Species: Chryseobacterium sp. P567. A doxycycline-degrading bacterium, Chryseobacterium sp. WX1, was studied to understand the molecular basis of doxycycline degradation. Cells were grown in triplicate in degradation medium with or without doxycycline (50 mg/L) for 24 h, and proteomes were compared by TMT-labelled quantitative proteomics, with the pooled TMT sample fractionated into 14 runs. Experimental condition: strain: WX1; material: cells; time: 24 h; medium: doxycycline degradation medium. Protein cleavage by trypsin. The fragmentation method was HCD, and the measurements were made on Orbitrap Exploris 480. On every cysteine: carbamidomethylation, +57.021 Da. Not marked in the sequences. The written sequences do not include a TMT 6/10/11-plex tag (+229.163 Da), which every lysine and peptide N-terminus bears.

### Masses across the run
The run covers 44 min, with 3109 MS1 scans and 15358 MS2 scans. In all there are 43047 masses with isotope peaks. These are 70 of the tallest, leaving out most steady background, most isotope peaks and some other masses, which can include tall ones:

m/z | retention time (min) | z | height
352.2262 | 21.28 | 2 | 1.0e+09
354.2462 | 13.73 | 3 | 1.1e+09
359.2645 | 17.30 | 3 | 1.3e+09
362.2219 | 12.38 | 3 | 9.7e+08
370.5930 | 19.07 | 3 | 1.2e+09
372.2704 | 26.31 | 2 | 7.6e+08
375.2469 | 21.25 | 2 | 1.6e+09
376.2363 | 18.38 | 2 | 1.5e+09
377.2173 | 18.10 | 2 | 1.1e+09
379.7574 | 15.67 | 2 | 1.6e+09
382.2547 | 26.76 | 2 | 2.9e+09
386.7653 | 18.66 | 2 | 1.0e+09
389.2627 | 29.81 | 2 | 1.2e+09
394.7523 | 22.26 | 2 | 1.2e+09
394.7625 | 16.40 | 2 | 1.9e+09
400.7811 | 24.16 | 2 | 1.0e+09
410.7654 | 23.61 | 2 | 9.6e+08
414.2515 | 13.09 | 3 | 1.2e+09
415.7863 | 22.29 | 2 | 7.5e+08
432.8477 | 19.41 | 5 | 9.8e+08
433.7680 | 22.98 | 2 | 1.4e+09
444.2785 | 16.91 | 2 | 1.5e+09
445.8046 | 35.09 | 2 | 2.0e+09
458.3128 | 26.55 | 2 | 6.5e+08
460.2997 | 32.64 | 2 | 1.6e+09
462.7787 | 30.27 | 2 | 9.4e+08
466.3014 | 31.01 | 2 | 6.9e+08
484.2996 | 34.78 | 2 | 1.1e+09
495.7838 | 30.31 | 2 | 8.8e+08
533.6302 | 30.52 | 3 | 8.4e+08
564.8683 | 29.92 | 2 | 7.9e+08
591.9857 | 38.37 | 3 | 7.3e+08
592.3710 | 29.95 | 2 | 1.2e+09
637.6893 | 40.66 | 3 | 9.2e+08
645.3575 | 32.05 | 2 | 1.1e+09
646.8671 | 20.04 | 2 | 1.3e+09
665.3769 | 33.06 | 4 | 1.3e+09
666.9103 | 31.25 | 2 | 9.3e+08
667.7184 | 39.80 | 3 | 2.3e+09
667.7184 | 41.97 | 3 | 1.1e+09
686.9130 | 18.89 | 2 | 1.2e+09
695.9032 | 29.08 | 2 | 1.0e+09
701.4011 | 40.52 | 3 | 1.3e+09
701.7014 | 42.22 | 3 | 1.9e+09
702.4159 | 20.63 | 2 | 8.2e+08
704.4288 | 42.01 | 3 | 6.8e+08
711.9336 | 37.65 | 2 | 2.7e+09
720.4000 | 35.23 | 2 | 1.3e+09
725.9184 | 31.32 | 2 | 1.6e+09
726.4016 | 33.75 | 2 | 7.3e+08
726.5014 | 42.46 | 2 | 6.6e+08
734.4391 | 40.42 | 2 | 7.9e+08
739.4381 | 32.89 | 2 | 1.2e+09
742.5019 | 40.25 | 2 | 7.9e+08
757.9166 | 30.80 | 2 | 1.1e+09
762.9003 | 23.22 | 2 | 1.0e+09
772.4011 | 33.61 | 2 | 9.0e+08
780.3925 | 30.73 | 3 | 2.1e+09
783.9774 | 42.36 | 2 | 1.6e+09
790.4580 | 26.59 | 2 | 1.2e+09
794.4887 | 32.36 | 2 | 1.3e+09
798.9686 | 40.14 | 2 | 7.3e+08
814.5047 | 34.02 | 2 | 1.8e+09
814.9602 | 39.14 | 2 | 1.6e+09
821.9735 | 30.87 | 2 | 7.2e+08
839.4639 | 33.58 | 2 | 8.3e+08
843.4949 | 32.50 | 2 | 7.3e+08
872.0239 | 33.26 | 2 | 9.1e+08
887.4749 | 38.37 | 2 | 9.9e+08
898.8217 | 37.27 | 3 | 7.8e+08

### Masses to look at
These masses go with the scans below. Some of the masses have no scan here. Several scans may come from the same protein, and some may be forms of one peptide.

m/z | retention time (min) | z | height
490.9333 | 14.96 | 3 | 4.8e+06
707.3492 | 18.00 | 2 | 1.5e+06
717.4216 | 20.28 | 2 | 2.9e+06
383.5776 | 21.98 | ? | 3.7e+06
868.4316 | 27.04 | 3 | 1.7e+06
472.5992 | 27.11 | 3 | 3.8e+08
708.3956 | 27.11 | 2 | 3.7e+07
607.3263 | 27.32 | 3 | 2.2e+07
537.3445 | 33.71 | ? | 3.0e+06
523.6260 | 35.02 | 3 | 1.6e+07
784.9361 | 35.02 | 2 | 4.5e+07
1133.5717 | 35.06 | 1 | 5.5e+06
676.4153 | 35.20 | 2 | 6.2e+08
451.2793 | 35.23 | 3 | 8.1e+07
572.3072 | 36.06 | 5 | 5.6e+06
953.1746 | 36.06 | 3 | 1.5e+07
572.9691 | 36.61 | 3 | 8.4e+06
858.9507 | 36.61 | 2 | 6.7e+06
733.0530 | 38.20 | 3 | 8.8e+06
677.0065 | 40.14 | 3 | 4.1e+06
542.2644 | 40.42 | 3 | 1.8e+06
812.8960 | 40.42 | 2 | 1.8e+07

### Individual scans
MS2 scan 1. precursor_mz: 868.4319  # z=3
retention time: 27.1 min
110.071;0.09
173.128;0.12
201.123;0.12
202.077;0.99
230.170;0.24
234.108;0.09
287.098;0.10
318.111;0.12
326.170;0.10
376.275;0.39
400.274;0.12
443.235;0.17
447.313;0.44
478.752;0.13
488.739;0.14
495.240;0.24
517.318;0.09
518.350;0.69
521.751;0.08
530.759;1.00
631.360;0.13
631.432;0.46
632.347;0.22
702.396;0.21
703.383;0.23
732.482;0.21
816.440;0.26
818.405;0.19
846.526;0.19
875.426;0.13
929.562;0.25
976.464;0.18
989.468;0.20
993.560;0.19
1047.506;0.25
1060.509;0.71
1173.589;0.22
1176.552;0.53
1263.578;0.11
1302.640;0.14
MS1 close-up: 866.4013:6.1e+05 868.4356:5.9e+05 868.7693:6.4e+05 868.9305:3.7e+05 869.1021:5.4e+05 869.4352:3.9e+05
Sequences that fit:
#1 AVGSSANCAESM[+15.9949]TVM[+15.9949]NTIAAK: 99%
Protein: Glutamine synthetase type III (EU348_18090, A0A411DRI2, Chryseobacterium indologenes)
Fragment annotation:
- y1, 376.275
- y2, 447.313
- y3, 518.350
- y4, 631.432
- y5, 732.482
- y6, 846.526
- y7, 993.560
- b2, 400.274
- b5, 631.360
- b6, 702.396
- b7, 816.440
- b8, 976.464
- b9, 1047.506
- b10, 1176.552
- b11, 1263.578
- y7-CH4SO, 929.562
- TV-CO internal, 173.128
- TV internal, 201.123
- cleaved tag, 230.170

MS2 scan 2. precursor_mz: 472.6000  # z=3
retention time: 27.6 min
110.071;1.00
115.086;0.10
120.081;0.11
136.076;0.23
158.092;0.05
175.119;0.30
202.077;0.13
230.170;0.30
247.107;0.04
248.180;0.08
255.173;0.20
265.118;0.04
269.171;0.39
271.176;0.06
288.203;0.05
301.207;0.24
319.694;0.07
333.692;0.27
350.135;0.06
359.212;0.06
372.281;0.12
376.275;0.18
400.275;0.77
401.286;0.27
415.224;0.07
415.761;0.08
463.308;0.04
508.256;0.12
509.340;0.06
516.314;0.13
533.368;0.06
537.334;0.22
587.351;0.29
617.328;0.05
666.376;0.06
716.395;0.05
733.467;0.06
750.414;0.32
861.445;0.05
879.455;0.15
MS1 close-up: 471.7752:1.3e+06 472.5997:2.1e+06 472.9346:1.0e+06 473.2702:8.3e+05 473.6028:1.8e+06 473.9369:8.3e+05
Sequences that fit:
#1 AVHEYADLLR: 99%
Protein: Glutamine synthetase type III (EU348_18090, A0A411DRI2, Chryseobacterium indologenes)
Fragment annotation:
- y1, 175.119
- y2, 288.203
- y3, 401.286
- y4, 516.314
- y5, 587.351
- y6, 750.414
- y7, 879.455
- b1, 301.207
- b2, 400.275
- b3, 537.334
- b3^2, 269.171
- b4, 666.376
- b4^2, 333.692
- b5^2, 415.224
- b7^2, 508.256
- y1-NH3, 158.092
- y2-NH3, 271.176
- y7-H2O, 861.445
- a2, 372.281
- a3, 509.340
- YAD internal, 350.135
- immonium H, 110.071
- immonium Y, 136.076
- cleaved tag, 230.170

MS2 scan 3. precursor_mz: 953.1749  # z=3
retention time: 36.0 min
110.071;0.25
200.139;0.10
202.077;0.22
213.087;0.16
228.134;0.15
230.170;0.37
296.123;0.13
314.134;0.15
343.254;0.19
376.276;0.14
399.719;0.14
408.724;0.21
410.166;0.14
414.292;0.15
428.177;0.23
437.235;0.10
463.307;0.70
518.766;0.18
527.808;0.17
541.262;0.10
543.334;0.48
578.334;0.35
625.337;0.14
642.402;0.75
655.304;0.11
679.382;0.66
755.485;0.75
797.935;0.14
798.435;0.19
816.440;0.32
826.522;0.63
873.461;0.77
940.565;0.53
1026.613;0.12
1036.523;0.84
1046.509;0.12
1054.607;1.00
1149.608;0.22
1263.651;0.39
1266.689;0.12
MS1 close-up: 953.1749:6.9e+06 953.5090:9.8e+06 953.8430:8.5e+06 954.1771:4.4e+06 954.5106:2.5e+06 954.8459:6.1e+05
Sequences that fit:
#1 LAEVLANNPDTNINIYGHTDSK: 99%
Protein: OmpA family protein (EU348_16820, A0A411DQU0, Chryseobacterium indologenes)
Fragment annotation:
- y1, 376.276
- y2, 463.307
- y3, 578.334
- y4, 679.382
- y5, 816.440
- y5^2, 408.724
- y6, 873.461
- y6^2, 437.235
- y7, 1036.523
- y7^2, 518.766
- y8, 1149.608
- y9, 1263.651
- b1, 343.254
- b2, 414.292
- b3, 543.334
- b4, 642.402
- b5, 755.485
- b6, 826.522
- b7, 940.565
- b8, 1054.607
- b10, 1266.689
- y5-H2O, 798.435
- y5-H2O^2, 399.719
- a8, 1026.613
- NI-CO internal, 200.139
- PD internal, 213.087
- NI internal, 228.134
- PDT-H2O internal, 296.123
- PDT internal, 314.134
- NPDT internal, 428.177
- PDTNI internal, 541.262
- PDTNIN internal, 655.304
- immonium H, 110.071
- cleaved tag, 230.170

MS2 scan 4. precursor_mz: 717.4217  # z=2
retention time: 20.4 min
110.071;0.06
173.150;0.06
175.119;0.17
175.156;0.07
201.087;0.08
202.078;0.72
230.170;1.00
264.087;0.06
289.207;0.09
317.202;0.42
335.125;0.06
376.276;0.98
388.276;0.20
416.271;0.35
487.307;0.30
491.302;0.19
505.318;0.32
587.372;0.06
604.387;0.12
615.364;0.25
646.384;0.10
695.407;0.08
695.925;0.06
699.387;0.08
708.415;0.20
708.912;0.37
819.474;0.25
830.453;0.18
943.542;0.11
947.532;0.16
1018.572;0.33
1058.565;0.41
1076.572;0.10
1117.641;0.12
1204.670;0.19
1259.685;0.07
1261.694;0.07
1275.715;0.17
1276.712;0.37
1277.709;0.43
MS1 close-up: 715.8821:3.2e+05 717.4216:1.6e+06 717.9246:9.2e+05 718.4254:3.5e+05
Sequences that fit:
#1 SVAQTNLDK: 99%
Protein: OmpA family protein (EU348_16820, A0A411DQU0, Chryseobacterium indologenes)
Fragment annotation:
- y1, 376.276
- y2, 491.302
- y3, 604.387
- y5, 819.474
- y6, 947.532
- y7, 1018.572
- y8, 1117.641
- b1, 317.202
- b2, 416.271
- b3, 487.307
- b4, 615.364
- b6, 830.453
- b7, 943.542
- b8, 1058.565
- b5-NH3, 699.387
- a1, 289.207
- a2, 388.276
- a4, 587.372
- precursor-H2O^2, 708.415
- precursor-NH3^2, 708.912
- cleaved tag, 230.170

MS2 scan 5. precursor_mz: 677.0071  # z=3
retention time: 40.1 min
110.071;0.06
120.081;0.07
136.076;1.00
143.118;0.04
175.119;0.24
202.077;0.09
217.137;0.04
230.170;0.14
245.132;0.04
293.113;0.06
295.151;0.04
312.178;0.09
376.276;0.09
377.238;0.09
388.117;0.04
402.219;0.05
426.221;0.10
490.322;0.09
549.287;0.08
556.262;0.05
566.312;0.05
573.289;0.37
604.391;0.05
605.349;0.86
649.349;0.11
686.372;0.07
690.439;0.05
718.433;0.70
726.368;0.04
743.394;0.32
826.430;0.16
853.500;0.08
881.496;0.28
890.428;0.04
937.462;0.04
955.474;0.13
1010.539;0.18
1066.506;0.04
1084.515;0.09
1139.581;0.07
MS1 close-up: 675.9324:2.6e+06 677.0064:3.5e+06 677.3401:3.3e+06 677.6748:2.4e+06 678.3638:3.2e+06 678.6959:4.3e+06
Sequences that fit:
#1 FLDLYEEM[+15.9949]GIFNHR: 99%
Protein: Glutamine synthetase type III (EU348_18090, A0A411DRI2, Chryseobacterium indologenes)
Fragment annotation:
- y1, 175.119
- y2, 312.178
- y3, 426.221
- y4, 573.289
- y5, 686.372
- y6, 743.394
- y7, 890.428
- b1, 377.238
- b2, 490.322
- b3, 605.349
- b4, 718.433
- b5, 881.496
- b6, 1010.539
- b7, 1139.581
- y2-NH3, 295.151
- y4-NH3, 556.262
- y6-NH3, 726.368
- y7-CH4SO, 826.430
- y8-CH4SO, 955.474
- y9-CH4SO, 1084.515
- a4, 690.439
- a5, 853.500
- YE internal, 293.113
- immonium H, 110.071
- immonium F, 120.081
- immonium Y, 136.076
- cleaved tag, 230.170

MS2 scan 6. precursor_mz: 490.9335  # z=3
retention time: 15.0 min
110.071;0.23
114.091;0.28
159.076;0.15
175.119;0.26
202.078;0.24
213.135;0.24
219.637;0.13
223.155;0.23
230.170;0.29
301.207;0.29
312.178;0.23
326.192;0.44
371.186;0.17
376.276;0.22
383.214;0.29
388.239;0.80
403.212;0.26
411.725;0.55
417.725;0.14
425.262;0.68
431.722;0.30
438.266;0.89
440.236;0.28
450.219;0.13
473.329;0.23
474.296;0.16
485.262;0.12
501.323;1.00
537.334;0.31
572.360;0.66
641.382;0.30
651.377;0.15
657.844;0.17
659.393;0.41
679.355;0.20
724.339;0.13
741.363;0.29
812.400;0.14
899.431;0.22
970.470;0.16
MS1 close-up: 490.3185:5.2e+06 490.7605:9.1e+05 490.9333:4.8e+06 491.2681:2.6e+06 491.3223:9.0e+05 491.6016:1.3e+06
Sequences that fit:
#1 ASIASASNDHRL: 99%
Protein: Glutamine synthetase type III (EU348_18090, A0A411DRI2, Chryseobacterium indologenes)
Fragment annotation:
- y3, 425.262
- y3^2, 213.135
- y6, 741.363
- y6^2, 371.186
- y7, 812.400
- y8, 899.431
- y8^2, 450.219
- y9, 970.470
- b1, 301.207
- b2, 388.239
- b3, 501.323
- b4, 572.360
- b5, 659.393
- y1-H2O, 114.091
- y6-NH3, 724.339
- b5-H2O, 641.382
- a3, 473.329
- precursor-NH3^3, 485.262
- AS internal, 159.076
- immonium H, 110.071
- cleaved tag, 230.170

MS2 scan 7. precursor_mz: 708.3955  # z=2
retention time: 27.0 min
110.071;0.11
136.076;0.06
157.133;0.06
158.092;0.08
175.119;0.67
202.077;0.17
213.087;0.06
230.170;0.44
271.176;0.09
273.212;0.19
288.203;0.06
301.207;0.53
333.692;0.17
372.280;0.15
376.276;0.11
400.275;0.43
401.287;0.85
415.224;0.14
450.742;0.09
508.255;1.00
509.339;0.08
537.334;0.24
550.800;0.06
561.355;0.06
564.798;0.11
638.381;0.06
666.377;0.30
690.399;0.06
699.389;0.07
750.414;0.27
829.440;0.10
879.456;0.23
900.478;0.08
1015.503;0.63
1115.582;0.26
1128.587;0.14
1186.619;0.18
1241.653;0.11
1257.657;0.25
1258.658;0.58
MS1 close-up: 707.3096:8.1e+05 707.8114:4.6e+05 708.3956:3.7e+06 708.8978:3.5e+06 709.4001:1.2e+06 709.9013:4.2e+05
The same neutral mass as scan 2, in a different charge state. Shared peaks include scan 2's b4, b5^2, b7^2, y1, y2, y3, y6 and y7.
Sequences that fit:
#1 AVHEYADLLR: 99%
Protein: Glutamine synthetase type III (EU348_18090, A0A411DRI2, Chryseobacterium indologenes)
Fragment annotation:
- y1, 175.119
- y2, 288.203
- y3, 401.287
- y6, 750.414
- y7, 879.456
- y9, 1115.582
- b1, 301.207
- b2, 400.275
- b3, 537.334
- b4, 666.377
- b5, 829.440
- b5^2, 415.224
- b6, 900.478
- b6^2, 450.742
- b7, 1015.503
- b7^2, 508.255
- b8, 1128.587
- b8^2, 564.798
- y1-NH3, 158.092
- y2-NH3, 271.176
- a1, 273.212
- a2, 372.280
- a3, 509.339
- a4, 638.381
- precursor-H2O^2, 699.389
- immonium H, 110.071
- immonium Y, 136.076
- cleaved tag, 230.170

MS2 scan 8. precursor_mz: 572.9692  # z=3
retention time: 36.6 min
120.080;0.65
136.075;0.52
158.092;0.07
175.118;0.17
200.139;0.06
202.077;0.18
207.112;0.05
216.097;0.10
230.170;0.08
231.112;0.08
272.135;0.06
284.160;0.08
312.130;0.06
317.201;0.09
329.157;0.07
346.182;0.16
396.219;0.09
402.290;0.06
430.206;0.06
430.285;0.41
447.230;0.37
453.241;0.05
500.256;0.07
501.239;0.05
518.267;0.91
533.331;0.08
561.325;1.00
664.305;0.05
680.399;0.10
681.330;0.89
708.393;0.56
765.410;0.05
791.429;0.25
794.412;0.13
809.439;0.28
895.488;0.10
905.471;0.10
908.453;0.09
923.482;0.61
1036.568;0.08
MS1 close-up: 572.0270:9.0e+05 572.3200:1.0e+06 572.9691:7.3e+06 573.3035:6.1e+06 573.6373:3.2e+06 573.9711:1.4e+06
Sequences that fit:
#1 SLMFTNLYATGNR: 99%
Protein: Alkaline phosphatase family protein (EU348_18275, A0A411DU18, Chryseobacterium indologenes)
Fragment annotation:
- y1, 175.118
- y3, 346.182
- y4, 447.230
- y5, 518.267
- y6, 681.330
- y7, 794.412
- y8, 908.453
- b1, 317.201
- b2, 430.285
- b3, 561.325
- b4, 708.393
- b5, 809.439
- b6, 923.482
- b7, 1036.568
- y1-NH3, 158.092
- y2-NH3, 272.135
- y3-NH3, 329.157
- y4-NH3, 430.206
- y5-H2O, 500.256
- y5-NH3, 501.239
- y6-NH3, 664.305
- b5-H2O, 791.429
- b6-H2O, 905.471
- a2, 402.290
- a3, 533.331
- a4, 680.399
- a6, 895.488
- TN internal, 216.097
- immonium F, 120.080
- immonium Y, 136.075
- cleaved tag, 230.170

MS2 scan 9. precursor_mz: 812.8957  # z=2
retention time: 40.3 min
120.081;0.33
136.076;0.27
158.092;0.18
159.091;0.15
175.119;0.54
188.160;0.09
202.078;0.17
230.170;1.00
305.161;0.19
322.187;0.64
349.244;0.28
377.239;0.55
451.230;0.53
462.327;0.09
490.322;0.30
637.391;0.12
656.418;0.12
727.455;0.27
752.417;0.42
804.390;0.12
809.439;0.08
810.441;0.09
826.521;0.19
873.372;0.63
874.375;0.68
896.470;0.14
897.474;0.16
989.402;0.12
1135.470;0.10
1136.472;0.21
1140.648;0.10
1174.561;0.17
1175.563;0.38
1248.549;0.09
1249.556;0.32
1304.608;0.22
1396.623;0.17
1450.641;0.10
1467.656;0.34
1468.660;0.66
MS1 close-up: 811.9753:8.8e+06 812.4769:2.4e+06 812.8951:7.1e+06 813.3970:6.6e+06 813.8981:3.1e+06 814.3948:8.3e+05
Sequences that fit:
#1 FLFDGSYDEFR: 99%
Protein: S-adenosylmethionine:tRNA ribosyltransferase-isomerase (queA, A0A0N0ZZZ8, Chryseobacterium indologenes)
Fragment annotation:
- y1, 175.119
- y2, 322.187
- y3, 451.230
- y7, 873.372
- y9, 1135.470
- y10, 1248.549
- b1, 377.239
- b2, 490.322
- b3, 637.391
- b4, 752.417
- b5, 809.439
- b6, 896.470
- b8, 1174.561
- y1-NH3, 158.092
- y2-NH3, 305.161
- a1, 349.244
- a2, 462.327
- precursor-NH3^2, 804.390
- immonium F, 120.081
- immonium Y, 136.076
- cleaved tag, 230.170
- y7 M+1, 874.375

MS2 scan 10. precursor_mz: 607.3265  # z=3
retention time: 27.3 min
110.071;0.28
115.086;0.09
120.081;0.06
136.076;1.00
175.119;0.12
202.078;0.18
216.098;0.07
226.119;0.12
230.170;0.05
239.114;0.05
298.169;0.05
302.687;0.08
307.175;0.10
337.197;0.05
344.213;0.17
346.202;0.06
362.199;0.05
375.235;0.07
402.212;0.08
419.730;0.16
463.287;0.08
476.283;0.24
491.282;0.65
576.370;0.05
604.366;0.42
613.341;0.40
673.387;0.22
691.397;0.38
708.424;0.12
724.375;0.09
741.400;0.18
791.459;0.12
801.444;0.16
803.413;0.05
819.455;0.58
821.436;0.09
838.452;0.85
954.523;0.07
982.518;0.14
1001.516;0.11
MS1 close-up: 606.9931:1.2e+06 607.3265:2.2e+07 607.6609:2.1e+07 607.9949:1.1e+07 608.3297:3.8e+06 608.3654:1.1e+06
Sequences that fit:
#1 NFLSQYPQHTLSR: 99%
Protein: Alkaline phosphatase family protein (EU348_18275, A0A411DU18, Chryseobacterium indologenes)
Fragment annotation:
- y1, 175.119
- y3, 375.235
- y4, 476.283
- y5, 613.341
- y5^2, 307.175
- y6, 741.400
- y7, 838.452
- y7^2, 419.730
- y8, 1001.516
- b1, 344.213
- b2, 491.282
- b3, 604.366
- b4, 691.397
- b5, 819.455
- b6, 982.518
- y5-H2O^2, 298.169
- y6-NH3, 724.375
- y6-H2O^2, 362.199
- b4-H2O, 673.387
- b5-H2O, 801.444
- a2, 463.287
- a3, 576.370
- a5, 791.459
- a6, 954.523
- SQ internal, 216.098
- PQ internal, 226.119
- HT internal, 239.114
- immonium H, 110.071
- immonium F, 120.081
- immonium Y, 136.076
- cleaved tag, 230.170

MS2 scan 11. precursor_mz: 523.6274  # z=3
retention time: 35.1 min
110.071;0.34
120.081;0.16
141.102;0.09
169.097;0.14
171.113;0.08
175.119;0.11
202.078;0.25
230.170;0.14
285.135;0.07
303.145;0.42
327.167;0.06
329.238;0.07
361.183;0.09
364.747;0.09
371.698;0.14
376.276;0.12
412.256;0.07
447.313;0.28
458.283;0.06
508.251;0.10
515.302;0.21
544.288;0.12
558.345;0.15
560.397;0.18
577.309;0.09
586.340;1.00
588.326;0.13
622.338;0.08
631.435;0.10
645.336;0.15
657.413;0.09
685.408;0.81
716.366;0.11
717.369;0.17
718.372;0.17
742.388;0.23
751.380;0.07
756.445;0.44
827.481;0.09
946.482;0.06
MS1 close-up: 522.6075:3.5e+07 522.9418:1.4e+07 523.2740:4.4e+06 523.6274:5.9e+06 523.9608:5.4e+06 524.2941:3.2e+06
Sequences that fit:
#1 VEGAVAAPTAGLHF: 99%
Protein: S-adenosylmethionine:tRNA ribosyltransferase-isomerase (queA, A0A0N0ZZZ8, Chryseobacterium indologenes)
Fragment annotation:
- y2, 303.145
- y5, 544.288
- y6, 645.336
- y7, 742.388
- y7^2, 371.698
- b1, 329.238
- b2, 458.283
- b3, 515.302
- b4, 586.340
- b5, 685.408
- b6, 756.445
- b7, 827.481
- y2-H2O, 285.135
- a4, 558.345
- a5, 657.413
- AP-CO internal, 141.102
- AP internal, 169.097
- AV internal, 171.113
- PTAG internal, 327.167
- PTAGLH internal, 577.309
- immonium H, 110.071
- immonium F, 120.081
- cleaved tag, 230.170

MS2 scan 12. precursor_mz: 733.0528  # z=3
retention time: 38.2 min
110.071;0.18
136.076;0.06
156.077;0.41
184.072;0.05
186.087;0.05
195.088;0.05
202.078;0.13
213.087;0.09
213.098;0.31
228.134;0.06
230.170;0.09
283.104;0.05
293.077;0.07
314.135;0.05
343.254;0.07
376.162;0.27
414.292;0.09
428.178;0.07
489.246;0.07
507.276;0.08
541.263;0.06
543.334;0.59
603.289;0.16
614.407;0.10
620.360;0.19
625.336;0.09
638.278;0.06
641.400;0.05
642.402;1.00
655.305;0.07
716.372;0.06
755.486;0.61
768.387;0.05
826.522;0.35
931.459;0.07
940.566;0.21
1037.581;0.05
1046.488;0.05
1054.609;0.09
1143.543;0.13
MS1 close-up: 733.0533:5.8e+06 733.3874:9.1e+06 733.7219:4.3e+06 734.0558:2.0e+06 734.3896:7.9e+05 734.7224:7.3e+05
Compared with scan 3, the neutral mass is about 660.37 Da lighter. The peaks in common include scan 3's b1, b2, b3, b4, b5, b6, b7 and b8. Moved by the same mass: scan 3's y5 to 156.077 (y1 here), y6 to 213.098 (y2 here), y7 to 376.162 (y3 here), y8 to 489.246 (y4 here), y9 to 603.289 (y5 here).
Sequences that fit:
#1 LAEVLANNPDTNINIYGH: 99%
Protein: OmpA family protein (EU348_16820, A0A411DQU0, Chryseobacterium indologenes)
Fragment annotation:
- y1, 156.077
- y2, 213.098
- y3, 376.162
- y4, 489.246
- y5, 603.289
- y6, 716.372
- y8, 931.459
- y9, 1046.488
- y10, 1143.543
- b1, 343.254
- b2, 414.292
- b3, 543.334
- b4, 642.402
- b5, 755.486
- b6, 826.522
- b7, 940.566
- b8, 1054.609
- y2-H2O, 195.088
- b8-NH3, 1037.581
- a4, 614.407
- AN internal, 186.087
- PD internal, 213.087
- NI internal, 228.134
- PDT internal, 314.135
- NPDT internal, 428.178
- PDTNI internal, 541.263
- PDTNIN internal, 655.305
- immonium H, 110.071
- immonium Y, 136.076
- cleaved tag, 230.170

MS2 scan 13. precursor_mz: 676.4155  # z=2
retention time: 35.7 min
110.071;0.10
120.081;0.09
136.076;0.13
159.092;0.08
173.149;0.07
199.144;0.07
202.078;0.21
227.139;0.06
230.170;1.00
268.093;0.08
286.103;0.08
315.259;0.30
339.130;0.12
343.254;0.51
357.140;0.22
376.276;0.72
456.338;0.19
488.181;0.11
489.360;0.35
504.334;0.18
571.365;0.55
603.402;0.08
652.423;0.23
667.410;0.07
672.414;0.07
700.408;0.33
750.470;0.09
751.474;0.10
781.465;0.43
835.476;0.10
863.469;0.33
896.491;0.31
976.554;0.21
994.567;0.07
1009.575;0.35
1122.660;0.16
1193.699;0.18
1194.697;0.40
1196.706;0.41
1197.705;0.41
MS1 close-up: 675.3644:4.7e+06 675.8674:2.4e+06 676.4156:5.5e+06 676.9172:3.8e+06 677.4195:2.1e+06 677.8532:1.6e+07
Sequences that fit:
#1 LIDEYIK: 90%
Protein: TetR/AcrR family transcriptional regulator (EU348_21140, A0A411DT59, Chryseobacterium indologenes)
Fragment annotation:
- y1, 376.276
- y2, 489.360
- y3, 652.423
- y4, 781.465
- y5, 896.491
- y6, 1009.575
- b1, 343.254
- b2, 456.338
- b3, 571.365
- b4, 700.408
- b5, 863.469
- b6, 976.554
- a1, 315.259
- a4, 672.414
- a5, 835.476
- precursor-H2O^2, 667.410
- immonium Y, 136.076
- cleaved tag, 230.170

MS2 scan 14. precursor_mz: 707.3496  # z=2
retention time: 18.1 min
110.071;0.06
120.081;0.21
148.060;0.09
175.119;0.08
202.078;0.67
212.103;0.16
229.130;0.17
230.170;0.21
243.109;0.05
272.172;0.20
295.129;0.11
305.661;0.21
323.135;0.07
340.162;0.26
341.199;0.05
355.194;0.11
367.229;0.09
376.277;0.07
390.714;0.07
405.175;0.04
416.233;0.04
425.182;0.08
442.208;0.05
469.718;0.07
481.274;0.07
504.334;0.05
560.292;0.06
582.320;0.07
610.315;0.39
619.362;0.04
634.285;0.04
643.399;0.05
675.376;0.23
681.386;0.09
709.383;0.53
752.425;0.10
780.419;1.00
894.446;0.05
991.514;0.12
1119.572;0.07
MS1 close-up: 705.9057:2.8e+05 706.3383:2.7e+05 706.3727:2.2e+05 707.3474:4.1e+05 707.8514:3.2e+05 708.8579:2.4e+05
Sequences that fit:
#1 HNEVAPNQFE: 99%
Protein: Glutamine synthetase type III (EU348_18090, A0A411DRI2, Chryseobacterium indologenes)
Fragment annotation:
- y1, 148.060
- y2, 295.129
- y5, 634.285
- b1, 367.229
- b2, 481.274
- b3, 610.315
- b4, 709.383
- b5, 780.419
- b5^2, 390.714
- b7, 991.514
- b8, 1119.572
- b8^2, 560.292
- y3-H2O, 405.175
- a3, 582.320
- a4, 681.386
- a5, 752.425
- PN internal, 212.103
- NQ internal, 243.109
- PNQ internal, 340.162
- immonium H, 110.071
- immonium F, 120.081
- cleaved tag, 230.170

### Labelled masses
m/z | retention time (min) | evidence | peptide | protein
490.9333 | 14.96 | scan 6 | ASIASASNDHRL | Glutamine synthetase type III (A0A411DRI2)
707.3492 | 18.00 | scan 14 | HNEVAPNQFE | Glutamine synthetase type III (A0A411DRI2)
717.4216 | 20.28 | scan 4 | SVAQTNLDK | OmpA family protein (A0A411DQU0)
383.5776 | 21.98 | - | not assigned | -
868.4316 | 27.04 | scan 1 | AVGSSANCAESM[+15.9949]TVM[+15.9949]NTIAAK | Glutamine synthetase type III (A0A411DRI2)
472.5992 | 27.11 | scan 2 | AVHEYADLLR | Glutamine synthetase type III (A0A411DRI2)
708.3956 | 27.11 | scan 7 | AVHEYADLLR | Glutamine synthetase type III (A0A411DRI2)
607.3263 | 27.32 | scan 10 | NFLSQYPQHTLSR | Alkaline phosphatase family protein (A0A411DU18)
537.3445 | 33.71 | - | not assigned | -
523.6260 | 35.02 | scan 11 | VEGAVAAPTAGLHF | queA
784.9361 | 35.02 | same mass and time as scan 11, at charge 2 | VEGAVAAPTAGLHF | queA
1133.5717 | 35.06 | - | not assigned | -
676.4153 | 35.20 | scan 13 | LIDEYIK | TetR/AcrR family transcriptional regulator (A0A411DT59)
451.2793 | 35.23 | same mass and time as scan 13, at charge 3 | LIDEYIK | TetR/AcrR family transcriptional regulator (A0A411DT59)
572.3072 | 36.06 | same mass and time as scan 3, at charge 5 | LAEVLANNPDTNINIYGHTDSK | OmpA family protein (A0A411DQU0)
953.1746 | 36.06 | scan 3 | LAEVLANNPDTNINIYGHTDSK | OmpA family protein (A0A411DQU0)
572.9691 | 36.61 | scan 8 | SLMFTNLYATGNR | Alkaline phosphatase family protein (A0A411DU18)
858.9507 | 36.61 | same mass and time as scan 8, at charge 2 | SLMFTNLYATGNR | Alkaline phosphatase family protein (A0A411DU18)
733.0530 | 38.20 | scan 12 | LAEVLANNPDTNINIYGH | OmpA family protein (A0A411DQU0)
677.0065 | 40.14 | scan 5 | FLDLYEEM[+15.9949]GIFNHR | Glutamine synthetase type III (A0A411DRI2)
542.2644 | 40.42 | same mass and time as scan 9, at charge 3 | FLFDGSYDEFR | queA
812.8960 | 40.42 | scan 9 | FLFDGSYDEFR | queA

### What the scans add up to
- Scans 1, 2, 5, 6, 7 and 14: 5 peptides of Glutamine synthetase type III (EU348_18090, A0A411DRI2, Chryseobacterium indologenes). These scans cover residues 286-295, 380-401, 477-497 and 572-585 of its 731 residues.
- Scans 3, 4 and 12: 3 peptides of OmpA family protein (EU348_16820, A0A411DQU0, Chryseobacterium indologenes). These scans cover residues 124-154 of its 229 residues.
- Scans 8 and 10: 2 peptides of Alkaline phosphatase family protein (EU348_18275, A0A411DU18, Chryseobacterium indologenes). These scans cover residues 299-311 and 357-369 of its 692 residues.
- Scans 9 and 11: 2 peptides of S-adenosylmethionine:tRNA ribosyltransferase-isomerase (queA, A0A0N0ZZZ8, Chryseobacterium indologenes). These scans cover residues 135-145 and 179-192 of its 349 residues.